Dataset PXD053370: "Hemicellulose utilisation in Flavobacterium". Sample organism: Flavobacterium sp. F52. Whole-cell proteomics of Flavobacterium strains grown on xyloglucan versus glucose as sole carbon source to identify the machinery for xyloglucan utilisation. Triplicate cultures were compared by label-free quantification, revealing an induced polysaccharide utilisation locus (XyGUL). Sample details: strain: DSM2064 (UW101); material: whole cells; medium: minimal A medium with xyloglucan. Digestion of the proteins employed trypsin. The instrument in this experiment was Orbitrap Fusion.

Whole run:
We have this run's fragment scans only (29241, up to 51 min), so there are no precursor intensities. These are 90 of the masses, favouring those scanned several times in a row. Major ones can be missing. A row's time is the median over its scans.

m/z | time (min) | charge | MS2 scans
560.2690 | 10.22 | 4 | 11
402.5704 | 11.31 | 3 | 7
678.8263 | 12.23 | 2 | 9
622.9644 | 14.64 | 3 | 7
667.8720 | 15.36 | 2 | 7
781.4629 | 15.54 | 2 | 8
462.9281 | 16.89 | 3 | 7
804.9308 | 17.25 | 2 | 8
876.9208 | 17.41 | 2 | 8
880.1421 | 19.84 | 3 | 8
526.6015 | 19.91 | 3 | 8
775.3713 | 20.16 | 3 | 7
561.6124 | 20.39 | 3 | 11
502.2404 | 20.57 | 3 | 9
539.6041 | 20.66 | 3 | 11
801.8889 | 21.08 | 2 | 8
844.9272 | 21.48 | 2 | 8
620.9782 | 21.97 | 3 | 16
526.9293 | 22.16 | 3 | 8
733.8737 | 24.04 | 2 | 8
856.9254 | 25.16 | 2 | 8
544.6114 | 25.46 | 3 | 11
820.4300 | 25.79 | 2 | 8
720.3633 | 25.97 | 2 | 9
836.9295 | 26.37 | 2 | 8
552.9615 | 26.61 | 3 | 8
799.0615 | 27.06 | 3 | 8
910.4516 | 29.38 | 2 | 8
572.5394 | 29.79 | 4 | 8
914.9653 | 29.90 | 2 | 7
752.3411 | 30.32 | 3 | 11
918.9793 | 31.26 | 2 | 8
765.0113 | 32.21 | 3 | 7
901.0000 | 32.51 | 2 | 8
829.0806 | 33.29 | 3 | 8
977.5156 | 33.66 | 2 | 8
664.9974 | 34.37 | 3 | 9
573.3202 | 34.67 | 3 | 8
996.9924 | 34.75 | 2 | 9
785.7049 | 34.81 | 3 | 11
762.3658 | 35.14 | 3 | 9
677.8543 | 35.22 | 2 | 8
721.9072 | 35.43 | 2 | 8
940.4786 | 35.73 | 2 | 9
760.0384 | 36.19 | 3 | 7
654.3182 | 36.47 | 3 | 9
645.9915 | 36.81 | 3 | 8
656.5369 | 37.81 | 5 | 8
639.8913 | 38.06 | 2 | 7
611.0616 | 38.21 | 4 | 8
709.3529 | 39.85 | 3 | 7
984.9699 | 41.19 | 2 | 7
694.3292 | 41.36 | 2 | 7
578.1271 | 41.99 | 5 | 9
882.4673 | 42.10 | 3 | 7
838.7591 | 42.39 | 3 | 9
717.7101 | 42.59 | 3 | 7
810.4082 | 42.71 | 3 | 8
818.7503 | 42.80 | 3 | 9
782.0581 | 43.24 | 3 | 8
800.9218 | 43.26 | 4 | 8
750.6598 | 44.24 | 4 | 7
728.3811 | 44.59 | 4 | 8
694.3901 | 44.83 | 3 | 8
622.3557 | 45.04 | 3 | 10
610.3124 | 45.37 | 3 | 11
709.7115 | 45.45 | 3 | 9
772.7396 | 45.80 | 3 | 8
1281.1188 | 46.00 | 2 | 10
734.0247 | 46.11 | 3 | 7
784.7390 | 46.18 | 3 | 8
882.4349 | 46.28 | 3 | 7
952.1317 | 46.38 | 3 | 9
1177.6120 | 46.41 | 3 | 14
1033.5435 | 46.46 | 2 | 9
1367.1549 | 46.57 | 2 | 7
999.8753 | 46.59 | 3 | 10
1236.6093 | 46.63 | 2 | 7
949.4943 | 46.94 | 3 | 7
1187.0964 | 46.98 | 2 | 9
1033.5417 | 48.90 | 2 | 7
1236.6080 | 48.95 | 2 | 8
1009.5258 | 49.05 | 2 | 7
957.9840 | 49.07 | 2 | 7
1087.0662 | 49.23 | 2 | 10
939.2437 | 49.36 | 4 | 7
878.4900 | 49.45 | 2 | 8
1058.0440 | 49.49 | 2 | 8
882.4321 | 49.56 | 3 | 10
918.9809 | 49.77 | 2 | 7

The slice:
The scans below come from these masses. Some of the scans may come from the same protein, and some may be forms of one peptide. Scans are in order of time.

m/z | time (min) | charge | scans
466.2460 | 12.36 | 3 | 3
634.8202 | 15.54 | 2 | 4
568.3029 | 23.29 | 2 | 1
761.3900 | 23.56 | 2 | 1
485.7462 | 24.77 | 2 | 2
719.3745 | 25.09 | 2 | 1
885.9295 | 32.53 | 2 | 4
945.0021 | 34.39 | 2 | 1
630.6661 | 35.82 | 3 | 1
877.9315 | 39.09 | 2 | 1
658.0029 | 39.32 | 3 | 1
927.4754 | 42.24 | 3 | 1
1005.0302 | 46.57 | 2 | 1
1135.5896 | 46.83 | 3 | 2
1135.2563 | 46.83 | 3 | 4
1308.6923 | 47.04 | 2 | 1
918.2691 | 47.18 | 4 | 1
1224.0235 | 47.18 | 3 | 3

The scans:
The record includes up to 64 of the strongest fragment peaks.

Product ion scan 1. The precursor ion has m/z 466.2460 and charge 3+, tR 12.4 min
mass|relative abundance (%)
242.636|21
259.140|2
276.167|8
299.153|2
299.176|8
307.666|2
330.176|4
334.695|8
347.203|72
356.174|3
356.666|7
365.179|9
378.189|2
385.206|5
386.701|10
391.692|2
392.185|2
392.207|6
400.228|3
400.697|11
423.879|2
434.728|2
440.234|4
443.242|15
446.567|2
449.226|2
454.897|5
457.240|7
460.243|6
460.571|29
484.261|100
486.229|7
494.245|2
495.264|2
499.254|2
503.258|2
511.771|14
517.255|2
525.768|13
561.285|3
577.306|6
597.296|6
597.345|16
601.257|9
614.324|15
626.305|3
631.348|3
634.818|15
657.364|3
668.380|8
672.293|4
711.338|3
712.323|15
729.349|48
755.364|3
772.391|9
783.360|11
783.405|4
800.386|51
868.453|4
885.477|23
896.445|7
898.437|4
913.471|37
First choice: KDRVDDALHATR, probability 0.99
Source protein: Chaperonin GroEL (groEL, A0A444W1C7, Flavobacterium anhuiense)
Identified fragments: 242.636: y4++, 259.140: y2-NH3, 276.167: y2, 299.153: b5-NH3++, 299.176: y5++, 307.666: b5++, 330.176: y3-NH3, 334.695: y6++, 347.203: y3, 356.174: b6-H2O++, 356.666: b6-NH3++, 365.179: b6++, 385.206: y10+++, 391.692: b7-H2O++, 392.185: b7-NH3++, 392.207: y7++, 400.228: b3, 400.697: b7++, 457.240: b8++, 460.243: p-H2O+++, 460.571: p-NH3+++, 484.261: y4, 486.229: int(DRVD), 499.254: y9++, 517.255: b9-NH3++, 525.768: b9++, 561.285: b10++, 577.306: y10++, 597.296: b5-NH3, 597.345: y5, 614.324: b5, 626.305: y11-NH3++, 634.818: y11++, 668.380: y6, 711.338: b6-H2O, 712.323: b6-NH3, 729.349: b6, 772.391: a7, 783.360: b7-NH3, 783.405: y7, 800.386: b7, 885.477: a8, 896.445: b8-NH3, 898.437: y8, 913.471: b8

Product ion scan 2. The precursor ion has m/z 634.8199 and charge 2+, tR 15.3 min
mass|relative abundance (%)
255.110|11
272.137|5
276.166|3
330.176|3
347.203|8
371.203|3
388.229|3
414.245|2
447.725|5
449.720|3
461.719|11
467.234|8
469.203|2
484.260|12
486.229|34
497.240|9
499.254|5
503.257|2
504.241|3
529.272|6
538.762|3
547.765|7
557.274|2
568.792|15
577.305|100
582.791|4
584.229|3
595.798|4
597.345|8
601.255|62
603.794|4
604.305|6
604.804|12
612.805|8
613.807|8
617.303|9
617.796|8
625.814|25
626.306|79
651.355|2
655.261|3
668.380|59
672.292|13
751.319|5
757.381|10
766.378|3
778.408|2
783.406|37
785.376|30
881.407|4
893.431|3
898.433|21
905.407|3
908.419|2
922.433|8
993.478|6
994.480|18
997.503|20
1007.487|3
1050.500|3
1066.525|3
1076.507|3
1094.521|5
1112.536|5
Relative to scan 1, the neutral mass is about 128.09 Da lighter. Shared peaks include that scan's y3, y4, y5, y6, y7, y8, y9++ and y10++. Moved by the same mass: scan 1's b3 to 272.137 (b2 here), b5 to 486.229 (b4 here), b6 to 601.255 (b5 here), b7 to 672.292 (b6 here), b8 to 785.376 (b7 here).
First choice: DRVDDALHATR, probability 0.99
Source protein: Chaperonin GroEL (groEL, A0A444W1C7, Flavobacterium anhuiense)
Identified fragments: 255.110: b2-NH3, 272.137: b2, 276.166: y2, 330.176: y3-NH3, 347.203: y3, 371.203: b3, 449.720: y8++, 461.719: b8++, 467.234: y4-NH3, 469.203: b4-NH3, 484.260: y4, 486.229: b4, 497.240: b9++, 499.254: y9++, 538.762: b10-H2O++, 547.765: b10++, 568.792: y10-NH3++, 577.305: y10++, 584.229: b5-NH3, 597.345: y5, 601.255: b5, 625.814: p-H2O++, 626.306: p-NH3++, 651.355: y6-NH3, 655.261: b6-NH3, 668.380: y6, 672.292: b6, 757.381: a7, 766.378: y7-NH3, 783.406: y7, 785.376: b7, 881.407: y8-NH3, 898.433: y8, 905.407: b8-NH3, 922.433: b8, 993.478: b9, 997.503: y9, 1066.525: a10, 1076.507: b10-H2O, 1094.521: b10

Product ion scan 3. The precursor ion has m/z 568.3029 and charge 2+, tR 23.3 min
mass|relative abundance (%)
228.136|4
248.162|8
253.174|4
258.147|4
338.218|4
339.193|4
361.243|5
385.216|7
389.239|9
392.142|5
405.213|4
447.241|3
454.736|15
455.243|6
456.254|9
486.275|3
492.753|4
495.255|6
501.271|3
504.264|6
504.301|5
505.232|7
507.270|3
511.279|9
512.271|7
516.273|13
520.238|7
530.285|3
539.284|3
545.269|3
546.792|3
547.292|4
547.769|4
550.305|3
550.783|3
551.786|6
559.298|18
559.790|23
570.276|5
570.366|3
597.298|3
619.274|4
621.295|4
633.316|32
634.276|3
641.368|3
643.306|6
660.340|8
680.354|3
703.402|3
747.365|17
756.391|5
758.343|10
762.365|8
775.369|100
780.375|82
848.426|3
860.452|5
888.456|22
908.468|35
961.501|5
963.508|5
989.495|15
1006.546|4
First choice: NLKFEDLEK, probability 0.99
Source protein: 23S rRNA pseudouridine2605 synthase (rluF_1, A0AAC9CY90, Flavobacterium anhuiense)
Identified fragments: 228.136: b2, 258.147: y2-H2O, 338.218: b3-H2O, 389.239: y3, 392.142: int(FED), 405.213: int(KFE), 454.736: y7++, 486.275: b4-NH3, 495.255: b8++, 504.264: y4, 511.279: y8++, 520.238: int(KFED), 559.298: p-H2O++, 559.790: p-NH3++, 633.316: y5, 747.365: b6, 762.365: y6-H2O, 780.375: y6, 860.452: b7, 908.468: y7, 961.501: a8, 989.495: b8
Probable co-eluting peptide: RIDAFGDITK [z=2] - 248.162: y2, 361.243: y3, 385.216: b3, 456.254: b4, 775.369: b7, 888.456: b8

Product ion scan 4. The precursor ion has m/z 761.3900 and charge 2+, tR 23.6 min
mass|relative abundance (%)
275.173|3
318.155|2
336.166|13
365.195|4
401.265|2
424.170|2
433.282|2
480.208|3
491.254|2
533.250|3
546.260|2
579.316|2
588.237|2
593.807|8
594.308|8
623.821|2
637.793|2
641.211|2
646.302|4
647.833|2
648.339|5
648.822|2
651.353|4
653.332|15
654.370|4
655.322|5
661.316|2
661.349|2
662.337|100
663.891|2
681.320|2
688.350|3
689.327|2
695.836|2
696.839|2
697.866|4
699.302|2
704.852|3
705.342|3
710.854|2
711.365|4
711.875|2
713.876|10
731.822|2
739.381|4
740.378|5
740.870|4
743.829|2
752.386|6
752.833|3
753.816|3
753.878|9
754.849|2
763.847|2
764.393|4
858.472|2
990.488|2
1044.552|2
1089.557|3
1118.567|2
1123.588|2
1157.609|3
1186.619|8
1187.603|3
First choice: TPHPVVNLMEEQK, probability 0.99
Identified fragments: 275.173: y2, 318.155: b3-H2O, 336.166: b3, 533.250: y4, 593.807: y10++, 594.308: y10++ isotope, 653.332: y11-H2O++, 662.337: y11++, 688.350: b12++, 710.854: y12++, 752.386: p-H2O++, 858.472: b8, 990.488: y8, 1089.557: y9, 1118.567: b10, 1186.619: y10

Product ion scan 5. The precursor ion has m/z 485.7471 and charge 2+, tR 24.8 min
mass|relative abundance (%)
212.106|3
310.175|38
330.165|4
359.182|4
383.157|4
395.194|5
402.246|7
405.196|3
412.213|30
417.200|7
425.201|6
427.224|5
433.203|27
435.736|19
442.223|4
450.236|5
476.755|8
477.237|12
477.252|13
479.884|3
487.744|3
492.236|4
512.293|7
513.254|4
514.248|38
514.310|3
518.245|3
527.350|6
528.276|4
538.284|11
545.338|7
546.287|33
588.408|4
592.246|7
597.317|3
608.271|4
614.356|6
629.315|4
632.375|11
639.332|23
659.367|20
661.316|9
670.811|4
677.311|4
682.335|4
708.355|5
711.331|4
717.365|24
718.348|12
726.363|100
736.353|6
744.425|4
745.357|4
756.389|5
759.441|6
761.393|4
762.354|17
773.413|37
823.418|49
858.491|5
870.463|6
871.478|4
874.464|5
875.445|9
First choice: FPSTLDYK, probability 0.99
Identified fragments: 310.175: y2, 330.165: int(TLD), 412.213: y7++, 425.201: y3, 433.203: b4, 477.237: p-NH3++, 514.248: int(PSTLD), 528.276: b5-H2O, 538.284: y4, 546.287: b5, 639.332: y5, 661.316: b6, 677.311: int(PSTLDY), 708.355: y6-H2O, 726.363: y6, 823.418: y7

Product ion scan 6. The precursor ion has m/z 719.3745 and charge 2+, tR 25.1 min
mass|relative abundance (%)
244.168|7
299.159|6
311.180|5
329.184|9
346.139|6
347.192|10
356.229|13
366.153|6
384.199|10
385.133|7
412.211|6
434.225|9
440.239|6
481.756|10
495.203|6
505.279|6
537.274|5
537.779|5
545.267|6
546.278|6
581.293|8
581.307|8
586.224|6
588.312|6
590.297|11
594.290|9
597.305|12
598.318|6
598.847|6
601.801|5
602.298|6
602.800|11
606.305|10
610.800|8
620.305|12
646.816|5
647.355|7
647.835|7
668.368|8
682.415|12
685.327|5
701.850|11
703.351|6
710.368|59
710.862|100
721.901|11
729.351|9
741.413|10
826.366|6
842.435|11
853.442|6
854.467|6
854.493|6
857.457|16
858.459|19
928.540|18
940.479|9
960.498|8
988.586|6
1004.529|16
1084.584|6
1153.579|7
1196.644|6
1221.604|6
First choice: QRPSQLFFSEAK, probability 0.99
Identified fragments: 329.184: y3-H2O, 347.192: y3, 412.211: y7-H2O++, 434.225: y4, 537.274: b9-H2O++, 537.779: b9-NH3++, 546.278: b9++, 581.293: y5, 597.305: b5, 601.801: b10-H2O++, 602.298: b10-NH3++, 610.800: b10++, 710.368: p-H2O++, 710.862: p-NH3++, 857.457: b7, 1004.529: b8, 1153.579: y10

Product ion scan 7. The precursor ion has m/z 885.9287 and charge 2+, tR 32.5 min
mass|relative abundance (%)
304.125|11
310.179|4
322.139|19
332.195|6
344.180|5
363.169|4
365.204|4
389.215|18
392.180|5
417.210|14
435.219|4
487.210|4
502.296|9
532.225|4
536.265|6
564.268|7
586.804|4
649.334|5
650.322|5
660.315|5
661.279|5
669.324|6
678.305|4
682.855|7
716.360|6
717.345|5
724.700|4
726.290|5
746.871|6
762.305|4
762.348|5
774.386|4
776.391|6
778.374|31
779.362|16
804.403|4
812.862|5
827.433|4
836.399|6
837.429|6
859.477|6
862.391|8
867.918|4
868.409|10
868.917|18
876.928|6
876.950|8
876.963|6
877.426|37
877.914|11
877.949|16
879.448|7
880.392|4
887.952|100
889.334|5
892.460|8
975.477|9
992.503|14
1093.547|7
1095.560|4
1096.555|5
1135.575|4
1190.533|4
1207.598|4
First choice: GYTLENTTIEM(ox)LGNAK, probability 0.99
Source protein: Chaperonin GroEL (groEL, A0A444W1C7, Flavobacterium anhuiense)
Identified fragments: 304.125: b3-H2O, 322.139: b3, 332.195: y3, 344.180: int(TLE), 389.215: y4, 417.210: b4-H2O, 435.219: b4, 502.296: y5, 564.268: b5, 649.334: y6, 660.315: y12-NH3++, 661.279: b6-NH3, 678.305: b6, 716.360: y13-H2O++, 778.374: y7, 779.362: b7, 862.391: b8-H2O, 876.928: p-H2O++, 877.426: p-NH3++, 880.392: b8, 975.477: b9-H2O, 992.503: y9, 1093.547: y10, 1207.598: y11

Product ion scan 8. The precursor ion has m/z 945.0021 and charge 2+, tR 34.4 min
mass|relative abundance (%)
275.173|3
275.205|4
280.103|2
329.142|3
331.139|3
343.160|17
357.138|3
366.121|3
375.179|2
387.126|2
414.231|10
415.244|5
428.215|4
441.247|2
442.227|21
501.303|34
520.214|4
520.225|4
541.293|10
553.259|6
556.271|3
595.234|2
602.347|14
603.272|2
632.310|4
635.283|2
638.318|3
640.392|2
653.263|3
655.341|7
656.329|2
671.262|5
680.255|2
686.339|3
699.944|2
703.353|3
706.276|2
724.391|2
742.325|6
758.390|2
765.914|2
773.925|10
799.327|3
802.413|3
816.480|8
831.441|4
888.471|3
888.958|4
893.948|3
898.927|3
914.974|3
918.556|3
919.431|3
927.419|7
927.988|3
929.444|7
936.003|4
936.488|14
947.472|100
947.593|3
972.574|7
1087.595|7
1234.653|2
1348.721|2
First choice: LNDVVNFDGVTLTPEKK, probability 0.99
Source protein: 23S rRNA pseudouridine2605 synthase (rluF_1, A0AAC9CY90, Flavobacterium anhuiense)
Identified fragments: 275.205: y2, 329.142: int(NDV), 343.160: b3, 414.231: a4, 428.215: int(NDVV), 442.227: b4, 501.303: y4, 541.293: b5, 602.347: y5, 638.318: b6-NH3, 655.341: b6, 724.391: y13++, 773.925: y14++, 802.413: b7, 816.480: y7, 831.441: y15++, 888.471: y16++, 936.003: p-H2O++, 936.488: p-NH3++, 972.574: y9, 1087.595: y10, 1234.653: y11, 1348.721: y12

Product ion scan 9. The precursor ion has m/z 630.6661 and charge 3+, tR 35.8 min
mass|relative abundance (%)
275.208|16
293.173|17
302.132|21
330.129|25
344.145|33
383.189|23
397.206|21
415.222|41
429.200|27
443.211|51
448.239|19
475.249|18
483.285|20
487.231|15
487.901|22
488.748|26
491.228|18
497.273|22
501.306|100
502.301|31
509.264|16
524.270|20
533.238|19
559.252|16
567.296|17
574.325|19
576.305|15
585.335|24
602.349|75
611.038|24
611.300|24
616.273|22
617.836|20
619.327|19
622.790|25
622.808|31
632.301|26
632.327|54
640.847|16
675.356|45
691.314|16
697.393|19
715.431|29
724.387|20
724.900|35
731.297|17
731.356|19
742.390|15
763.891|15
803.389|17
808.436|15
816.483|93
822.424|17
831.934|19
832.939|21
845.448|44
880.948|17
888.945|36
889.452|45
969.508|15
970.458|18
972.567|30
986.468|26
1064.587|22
Against scan 8, the neutral mass is about 0.99 Da heavier. Shared peaks include that scan's y2, y4, y5, y7, y9 and y13++. Shifted by that mass, divided by the ion's charge: scan 8's b3 to 344.145, b4 to 443.211, b7 to 803.389, y16++ to 888.945.
First choice: LN(deam)DVVNFDGVTLTPEKK, probability 0.95
Source protein: 23S rRNA pseudouridine2605 synthase (rluF_1, A0AAC9CY90, Flavobacterium anhuiense)
Identified fragments: 275.208: y2, 330.129: int(N(deam)DV), 344.145: b3, 429.200: int(N(deam)DVV), 443.211: b4, 483.285: y4-H2O, 501.306: y4, 524.270: b5-H2O, 602.349: y5, 617.836: y11++, 715.431: y6, 724.387: y13++, 803.389: b7, 816.483: y7, 822.424: y15-H2O++, 888.945: y16++, 889.452: y16++ isotope, 972.567: y9

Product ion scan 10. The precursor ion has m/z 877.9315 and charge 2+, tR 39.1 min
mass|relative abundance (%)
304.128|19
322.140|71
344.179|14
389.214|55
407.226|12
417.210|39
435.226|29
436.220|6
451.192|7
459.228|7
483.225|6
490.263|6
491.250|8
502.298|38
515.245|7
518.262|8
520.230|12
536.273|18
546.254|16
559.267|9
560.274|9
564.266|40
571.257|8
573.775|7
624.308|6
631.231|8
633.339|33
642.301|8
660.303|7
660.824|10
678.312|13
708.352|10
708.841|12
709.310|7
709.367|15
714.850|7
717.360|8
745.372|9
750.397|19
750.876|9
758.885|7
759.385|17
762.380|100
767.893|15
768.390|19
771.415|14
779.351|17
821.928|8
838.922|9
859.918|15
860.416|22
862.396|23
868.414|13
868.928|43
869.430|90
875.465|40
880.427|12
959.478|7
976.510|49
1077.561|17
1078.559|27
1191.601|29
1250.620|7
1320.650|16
Against scan 7, the neutral mass is about 15.99 Da lighter. Shared peaks include that scan's b3, b4, b5, b6, b7, y4 and y5. Shifted by that mass: that scan's y6 to 633.339, y7 to 762.380, y9 to 976.510, y10 to 1077.561, y11 to 1191.601.
First choice: GYTLENTTIEMLGNAK, probability 0.99
Source protein: Chaperonin GroEL (groEL, A0A444W1C7, Flavobacterium anhuiense)
Identified fragments: 304.128: b3-H2O, 322.140: b3, 344.179: int(TLE), 389.214: y4, 407.226: a4, 417.210: b4-H2O, 435.226: b4, 502.298: y5, 536.273: a5, 546.254: b5-H2O, 564.266: b5, 633.339: y6, 660.303: b6-H2O, 660.824: y12++, 678.312: b6, 758.885: y14-H2O++, 759.385: y14-NH3++, 762.380: y7, 767.893: y14++, 768.390: y14++ isotope, 779.351: b7, 862.396: b8-H2O, 868.928: p-H2O++, 869.430: p-NH3++, 875.465: y8, 959.478: y9-NH3, 976.510: y9, 1077.561: y10, 1191.601: y11, 1320.650: y12

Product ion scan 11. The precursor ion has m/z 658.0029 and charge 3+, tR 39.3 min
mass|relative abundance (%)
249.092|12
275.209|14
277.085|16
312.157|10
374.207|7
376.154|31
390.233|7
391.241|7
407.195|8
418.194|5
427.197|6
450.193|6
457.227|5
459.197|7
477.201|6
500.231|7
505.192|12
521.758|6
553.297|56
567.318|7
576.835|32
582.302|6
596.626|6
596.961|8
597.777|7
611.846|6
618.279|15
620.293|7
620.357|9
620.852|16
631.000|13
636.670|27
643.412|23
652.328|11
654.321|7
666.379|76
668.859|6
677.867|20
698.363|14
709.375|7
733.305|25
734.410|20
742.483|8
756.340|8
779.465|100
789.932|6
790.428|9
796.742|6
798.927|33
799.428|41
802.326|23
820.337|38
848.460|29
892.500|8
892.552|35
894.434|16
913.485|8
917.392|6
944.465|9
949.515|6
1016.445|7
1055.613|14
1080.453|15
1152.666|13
First choice: M(ox)EVELDSPYILLYDKK, probability 0.99
Source protein: Chaperonin GroEL (groEL, A0A444W1C7, Flavobacterium anhuiense)
Identified fragments: 249.092: a2, 275.209: y2, 277.085: b2, 312.157: b3-CH4SO, 374.207: int(PYI), 376.154: b3, 390.233: y3, 407.195: int(YDK), 457.227: int(VELD), 477.201: a4, 505.192: b4, 553.297: y4, 576.835: y9++, 611.846: y10-NH3++, 618.279: b5, 620.357: y10++, 636.670: p-CH4SO+++, 652.328: p-NH3+++, 666.379: y5, 668.859: y11-H2O++, 677.867: y11++, 733.305: b6, 734.410: y12++, 756.340: b7-CH4SO, 779.465: y6, 789.932: y13-H2O++, 790.428: y13-H2O++ isotope, 798.927: y13++, 799.428: y13++ isotope, 802.326: b7-H2O, 820.337: b7, 848.460: y14++, 892.552: y7, 917.392: b8, 1055.613: y8, 1080.453: b9, 1152.666: y9

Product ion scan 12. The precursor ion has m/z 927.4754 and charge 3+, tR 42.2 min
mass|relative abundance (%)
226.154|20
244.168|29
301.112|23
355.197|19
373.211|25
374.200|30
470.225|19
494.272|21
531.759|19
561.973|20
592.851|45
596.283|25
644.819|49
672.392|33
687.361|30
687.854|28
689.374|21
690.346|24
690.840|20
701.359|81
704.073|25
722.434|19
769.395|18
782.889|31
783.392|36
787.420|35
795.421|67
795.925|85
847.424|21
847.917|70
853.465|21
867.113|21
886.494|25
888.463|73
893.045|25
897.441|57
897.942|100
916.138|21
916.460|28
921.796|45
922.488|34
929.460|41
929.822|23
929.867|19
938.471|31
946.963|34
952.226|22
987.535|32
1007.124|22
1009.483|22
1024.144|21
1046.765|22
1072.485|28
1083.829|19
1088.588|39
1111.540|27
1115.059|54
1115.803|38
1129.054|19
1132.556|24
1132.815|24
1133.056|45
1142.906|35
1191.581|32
First choice: GPVHINAPFEEPLYQTVSELSVEPK, probability 0.99
Identified fragments: 226.154: a3, 244.168: y2, 355.197: y3-H2O, 373.211: y3, 494.272: y9++, 596.283: b11++, 644.819: b12++, 672.392: y6, 689.374: b7, 690.346: y12++, 701.359: b13++, 769.395: b8-NH3, 782.889: b14++, 783.392: b14++ isotope, 795.421: y14++, 795.925: y14++ isotope, 888.463: y8, 897.441: b16++, 897.942: b16++ isotope, 916.460: b9-NH3, 921.796: p-NH3+++, 938.471: b17-NH3++, 946.963: b17++, 987.535: y9, 1088.588: y10, 1111.540: b20++, 1191.581: b11

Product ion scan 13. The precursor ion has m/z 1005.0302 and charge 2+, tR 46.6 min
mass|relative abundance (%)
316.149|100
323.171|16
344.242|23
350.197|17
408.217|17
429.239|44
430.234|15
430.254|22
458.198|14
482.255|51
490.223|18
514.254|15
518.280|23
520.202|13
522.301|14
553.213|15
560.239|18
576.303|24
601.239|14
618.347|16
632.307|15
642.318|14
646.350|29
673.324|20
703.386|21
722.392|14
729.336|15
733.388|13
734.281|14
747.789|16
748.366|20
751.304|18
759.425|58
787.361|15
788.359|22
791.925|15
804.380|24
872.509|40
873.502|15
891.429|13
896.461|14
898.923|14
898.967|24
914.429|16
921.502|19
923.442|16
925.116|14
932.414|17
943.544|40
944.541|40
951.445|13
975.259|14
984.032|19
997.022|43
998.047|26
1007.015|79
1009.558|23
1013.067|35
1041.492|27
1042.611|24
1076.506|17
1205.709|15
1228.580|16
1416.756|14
First choice: SIDIFNNYVALLQEELK, probability 0.99
Identified fragments: 316.149: b3, 429.239: b4, 518.280: y4, 576.303: b5, 646.350: y5, 673.324: b6-NH3, 759.425: y6, 787.361: b7-NH3, 804.380: b7, 872.509: y7, 896.461: y15-NH3++, 943.544: y8, 944.541: y8 isotope, 1042.611: y9, 1416.756: y12-NH3

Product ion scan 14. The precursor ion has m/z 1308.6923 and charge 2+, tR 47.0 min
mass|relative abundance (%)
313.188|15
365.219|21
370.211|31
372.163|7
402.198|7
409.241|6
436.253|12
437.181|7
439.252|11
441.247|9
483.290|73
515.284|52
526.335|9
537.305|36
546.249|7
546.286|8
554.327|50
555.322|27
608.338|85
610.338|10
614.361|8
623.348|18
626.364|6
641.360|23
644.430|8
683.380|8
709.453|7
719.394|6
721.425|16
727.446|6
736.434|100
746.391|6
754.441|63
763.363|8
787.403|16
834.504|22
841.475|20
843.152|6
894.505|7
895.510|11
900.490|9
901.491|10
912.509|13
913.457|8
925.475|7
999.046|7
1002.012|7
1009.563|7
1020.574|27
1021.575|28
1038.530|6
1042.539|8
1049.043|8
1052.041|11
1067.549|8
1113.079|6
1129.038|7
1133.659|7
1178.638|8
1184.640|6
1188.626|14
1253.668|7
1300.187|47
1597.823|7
First choice: IQQIASISANNDEVIGELIATAFAK, probability 0.99
Source protein: Chaperonin GroEL (groEL, A0A444W1C7, Flavobacterium anhuiense)
Identified fragments: 313.188: int(QIA), 365.219: y3, 370.211: b3, 436.253: y4, 441.247: int(QQIA), 483.290: b4, 526.335: a5, 537.305: y5, 554.327: b5, 608.338: y6, 623.348: b6-H2O, 641.360: b6, 721.425: y7, 736.434: b7-H2O, 754.441: b7, 787.403: y15-NH3++, 834.504: y8, 841.475: b8, 894.505: b9-H2O, 912.509: b9, 1020.574: y10, 1021.575: y10 isotope, 1067.549: y21++, 1133.659: y11, 1300.187: p-NH3++

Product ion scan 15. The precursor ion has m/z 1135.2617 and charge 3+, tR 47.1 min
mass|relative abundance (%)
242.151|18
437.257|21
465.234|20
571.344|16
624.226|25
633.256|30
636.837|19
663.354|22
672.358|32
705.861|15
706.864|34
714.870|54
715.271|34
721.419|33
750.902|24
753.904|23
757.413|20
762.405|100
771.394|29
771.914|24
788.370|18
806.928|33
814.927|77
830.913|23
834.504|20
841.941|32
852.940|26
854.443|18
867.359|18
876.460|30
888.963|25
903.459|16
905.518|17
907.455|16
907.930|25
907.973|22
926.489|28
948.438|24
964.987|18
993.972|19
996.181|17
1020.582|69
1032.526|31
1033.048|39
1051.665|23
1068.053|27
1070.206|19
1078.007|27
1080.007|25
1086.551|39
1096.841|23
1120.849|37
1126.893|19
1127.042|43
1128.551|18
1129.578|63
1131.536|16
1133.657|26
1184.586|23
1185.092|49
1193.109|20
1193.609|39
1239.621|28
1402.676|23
Against scan 14, this peptide measures about 787.39 Da heavier. Shared peaks include scan 14's y7, y8, y10 and y11.
First choice: VVGSDSDKIQQIASISANNDEVIGELIATAFAK, probability 0.90
Source protein: Chaperonin GroEL (groEL, A0A444W1C7, Flavobacterium anhuiense)
Identified fragments: 705.861: b14-H2O++, 714.870: b14++, 721.419: y7, 762.405: b15-H2O++, 788.370: b8, 814.927: b16++, 834.504: y8, 841.941: b17-NH3++, 852.940: y16++, 907.455: b18++, 1020.582: y10, 1078.007: b21-NH3++, 1127.042: b22-H2O++, 1129.578: p-NH3+++, 1133.657: y11

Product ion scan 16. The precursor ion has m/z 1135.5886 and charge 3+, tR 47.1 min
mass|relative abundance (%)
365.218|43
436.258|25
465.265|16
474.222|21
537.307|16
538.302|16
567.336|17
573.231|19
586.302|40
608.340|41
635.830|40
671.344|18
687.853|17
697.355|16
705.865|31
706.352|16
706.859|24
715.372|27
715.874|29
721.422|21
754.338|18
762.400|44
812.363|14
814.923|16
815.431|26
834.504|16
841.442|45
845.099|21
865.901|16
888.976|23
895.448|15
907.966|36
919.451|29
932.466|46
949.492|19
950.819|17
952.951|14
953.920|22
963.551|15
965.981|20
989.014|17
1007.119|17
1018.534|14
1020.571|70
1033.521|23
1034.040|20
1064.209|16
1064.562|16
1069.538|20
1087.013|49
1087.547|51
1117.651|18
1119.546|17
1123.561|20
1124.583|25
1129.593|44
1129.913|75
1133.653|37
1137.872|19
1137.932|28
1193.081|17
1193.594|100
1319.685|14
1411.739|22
Compared with scan 15, this peptide measures about 0.98 Da heavier. Recurring here: scan 15's b16++, y7, y8, y10 and y11. Shifted by that mass, divided by the ion's charge: scan 15's b18++ to 907.966.
First choice: VVGSDSDKIQQIASISAN(deam)NDEVIGELIATAFAK, probability 0.60; or VVGSDSDKIQQIASISANN(deam)DEVIGELIATAFAK, probability 0.30
Source protein: Chaperonin GroEL (groEL, A0A444W1C7, Flavobacterium anhuiense)
Identified fragments (best match): 365.218: y3, 436.258: y4, 537.307: y5, 567.336: y11++, 608.340: y6, 635.830: b12++, 671.344: b13++, 705.865: b14-H2O++, 706.352: b14-NH3++, 706.859: b14-NH3++ isotope, 721.422: y7, 762.400: b15-H2O++, 814.923: b16++, 815.431: b16++ isotope, 834.504: y8, 841.442: b17-H2O++, 907.966: b18++, 932.466: y18++, 963.551: y9, 989.014: y19++, 1020.571: y10, 1069.538: y31+++, 1087.013: b21++, 1124.583: y22++, 1129.593: p-H2O+++, 1129.913: p-NH3+++, 1133.653: y11, 1193.081: b23++

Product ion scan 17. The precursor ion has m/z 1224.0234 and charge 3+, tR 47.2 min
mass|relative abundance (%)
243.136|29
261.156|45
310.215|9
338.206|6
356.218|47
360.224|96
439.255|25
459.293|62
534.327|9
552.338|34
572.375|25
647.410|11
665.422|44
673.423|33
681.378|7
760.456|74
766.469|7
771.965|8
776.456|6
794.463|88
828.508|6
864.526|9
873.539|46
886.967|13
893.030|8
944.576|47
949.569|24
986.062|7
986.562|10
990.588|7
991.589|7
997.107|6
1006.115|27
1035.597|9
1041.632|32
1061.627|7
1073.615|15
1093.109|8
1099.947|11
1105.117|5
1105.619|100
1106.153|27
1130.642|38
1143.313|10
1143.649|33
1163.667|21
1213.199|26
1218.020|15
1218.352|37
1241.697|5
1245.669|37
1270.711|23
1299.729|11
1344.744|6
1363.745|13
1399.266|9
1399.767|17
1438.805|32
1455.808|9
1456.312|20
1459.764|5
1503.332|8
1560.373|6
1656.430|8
First choice: ELLPVLEPVAQSGKPLLIIAEDVDGEALSTLVVNK, probability 0.99
Source protein: Chaperonin GroEL (groEL, A0A444W1C7, Flavobacterium anhuiense)
Identified fragments: 243.136: b2, 261.156: y2, 310.215: int(LPV), 338.206: b3-H2O, 356.218: b3, 360.224: y3, 439.255: int(PVLE), 459.293: y4, 534.327: b5-H2O, 552.338: b5, 572.375: y5, 647.410: b6-H2O, 665.422: b6, 673.423: y6, 760.456: y7, 766.469: a7, 776.456: b7-H2O, 794.463: b7, 873.539: y8, 886.967: y17++, 893.030: b17++, 944.576: y9, 949.569: b18++, 990.588: b9, 991.589: b9 isotope, 997.107: b19-H2O++, 1006.115: b19++, 1041.632: b20++, 1061.627: b10, 1073.615: y10, 1105.117: y21++, 1105.619: y32+++, 1106.153: b21++, 1130.642: y11, 1143.313: y33+++, 1143.649: y33+++ isotope, 1163.667: b22++, 1213.199: b23++, 1218.020: p-H2O+++, 1218.352: p-NH3+++, 1245.669: y12, 1270.711: b24++, 1344.744: y13, 1363.745: b26++, 1399.266: b27++, 1399.767: b27++ isotope, 1438.805: y28++, 1455.808: b28++, 1456.312: b28++ isotope, 1459.764: y14, 1503.332: y29++

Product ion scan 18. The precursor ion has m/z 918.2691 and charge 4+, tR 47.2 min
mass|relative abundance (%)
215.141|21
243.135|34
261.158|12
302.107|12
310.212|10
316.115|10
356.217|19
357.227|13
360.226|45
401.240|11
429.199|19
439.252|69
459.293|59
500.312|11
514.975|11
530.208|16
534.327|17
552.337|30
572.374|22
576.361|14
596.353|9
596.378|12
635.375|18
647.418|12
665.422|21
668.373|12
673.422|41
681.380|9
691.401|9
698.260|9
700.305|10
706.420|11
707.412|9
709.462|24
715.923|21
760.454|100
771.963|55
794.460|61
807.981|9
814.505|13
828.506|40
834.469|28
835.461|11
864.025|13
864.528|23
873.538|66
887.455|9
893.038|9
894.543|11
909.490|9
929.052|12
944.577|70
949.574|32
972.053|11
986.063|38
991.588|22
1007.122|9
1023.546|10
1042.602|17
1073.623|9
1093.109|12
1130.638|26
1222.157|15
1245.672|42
The same neutral mass as scan 17, in a different charge state and at about the same time. The peaks in common include scan 17's y5, y6, y7, y8, y9, y10, y11 and y12.
First choice: ELLPVLEPVAQSGKPLLIIAEDVDGEALSTLVVNK, probability 0.99
Source protein: Chaperonin GroEL (groEL, A0A444W1C7, Flavobacterium anhuiense)
Identified fragments: 215.141: a2, 243.135: b2, 261.158: y2, 310.212: int(LPV), 316.115: int(AED), 356.217: b3, 360.226: y3, 401.240: int(STLV), 429.199: int(IAED), 439.252: int(PVLE), 459.293: y4, 534.327: b5-H2O, 552.337: b5, 572.374: y5, 635.375: int(PVLEPV), 647.418: b6-H2O, 665.422: b6, 673.422: y6, 760.454: y7, 794.460: b7, 873.538: y8, 893.038: b17++, 944.577: y9, 949.574: b18++, 1073.623: y10, 1130.638: y11, 1245.672: y12

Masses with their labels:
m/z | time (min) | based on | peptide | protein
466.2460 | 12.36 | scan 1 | KDRVDDALHATR | groEL
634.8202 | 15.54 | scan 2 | DRVDDALHATR | groEL
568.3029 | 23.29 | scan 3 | NLKFEDLEK | 23S rRNA pseudouridine2605 synthase (A0AAC9CY90)
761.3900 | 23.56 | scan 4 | TPHPVVNLMEEQK | -
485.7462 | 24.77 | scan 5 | FPSTLDYK | -
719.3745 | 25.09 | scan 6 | QRPSQLFFSEAK | -
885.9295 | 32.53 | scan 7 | GYTLENTTIEM(ox)LGNAK | groEL
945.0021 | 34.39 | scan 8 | LNDVVNFDGVTLTPEKK | 23S rRNA pseudouridine2605 synthase (A0AAC9CY90)
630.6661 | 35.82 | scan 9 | LN(deam)DVVNFDGVTLTPEKK | 23S rRNA pseudouridine2605 synthase (A0AAC9CY90)
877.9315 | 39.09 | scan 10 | GYTLENTTIEMLGNAK | groEL
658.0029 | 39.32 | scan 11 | M(ox)EVELDSPYILLYDKK | groEL
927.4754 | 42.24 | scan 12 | GPVHINAPFEEPLYQTVSELSVEPK | -
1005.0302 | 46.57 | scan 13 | SIDIFNNYVALLQEELK | -
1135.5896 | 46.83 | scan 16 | VVGSDSDKIQQIASISAN(deam)NDEVIGELIATAFAK (site uncertain) | groEL
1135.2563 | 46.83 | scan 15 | VVGSDSDKIQQIASISANNDEVIGELIATAFAK | groEL
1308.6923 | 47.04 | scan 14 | IQQIASISANNDEVIGELIATAFAK | groEL
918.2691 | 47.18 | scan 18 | ELLPVLEPVAQSGKPLLIIAEDVDGEALSTLVVNK | groEL
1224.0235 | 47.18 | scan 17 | ELLPVLEPVAQSGKPLLIIAEDVDGEALSTLVVNK | groEL

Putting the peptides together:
- Scans 1, 2, 7, 10, 11, 14, 15, 16, 17 and 18: 7 peptides of Chaperonin GroEL (groEL, A0A444W1C7, Flavobacterium anhuiense). These scans cover residues 136-168, 211-226, 232-266, 306-321 and 393-404 of its 543 residues.
- Scans 3, 8 and 9: 2 peptides of 23S rRNA pseudouridine2605 synthase (rluF_1, A0AAC9CY90, Flavobacterium anhuiense). These scans cover residues 112-128 and 208-216 of its 302 residues.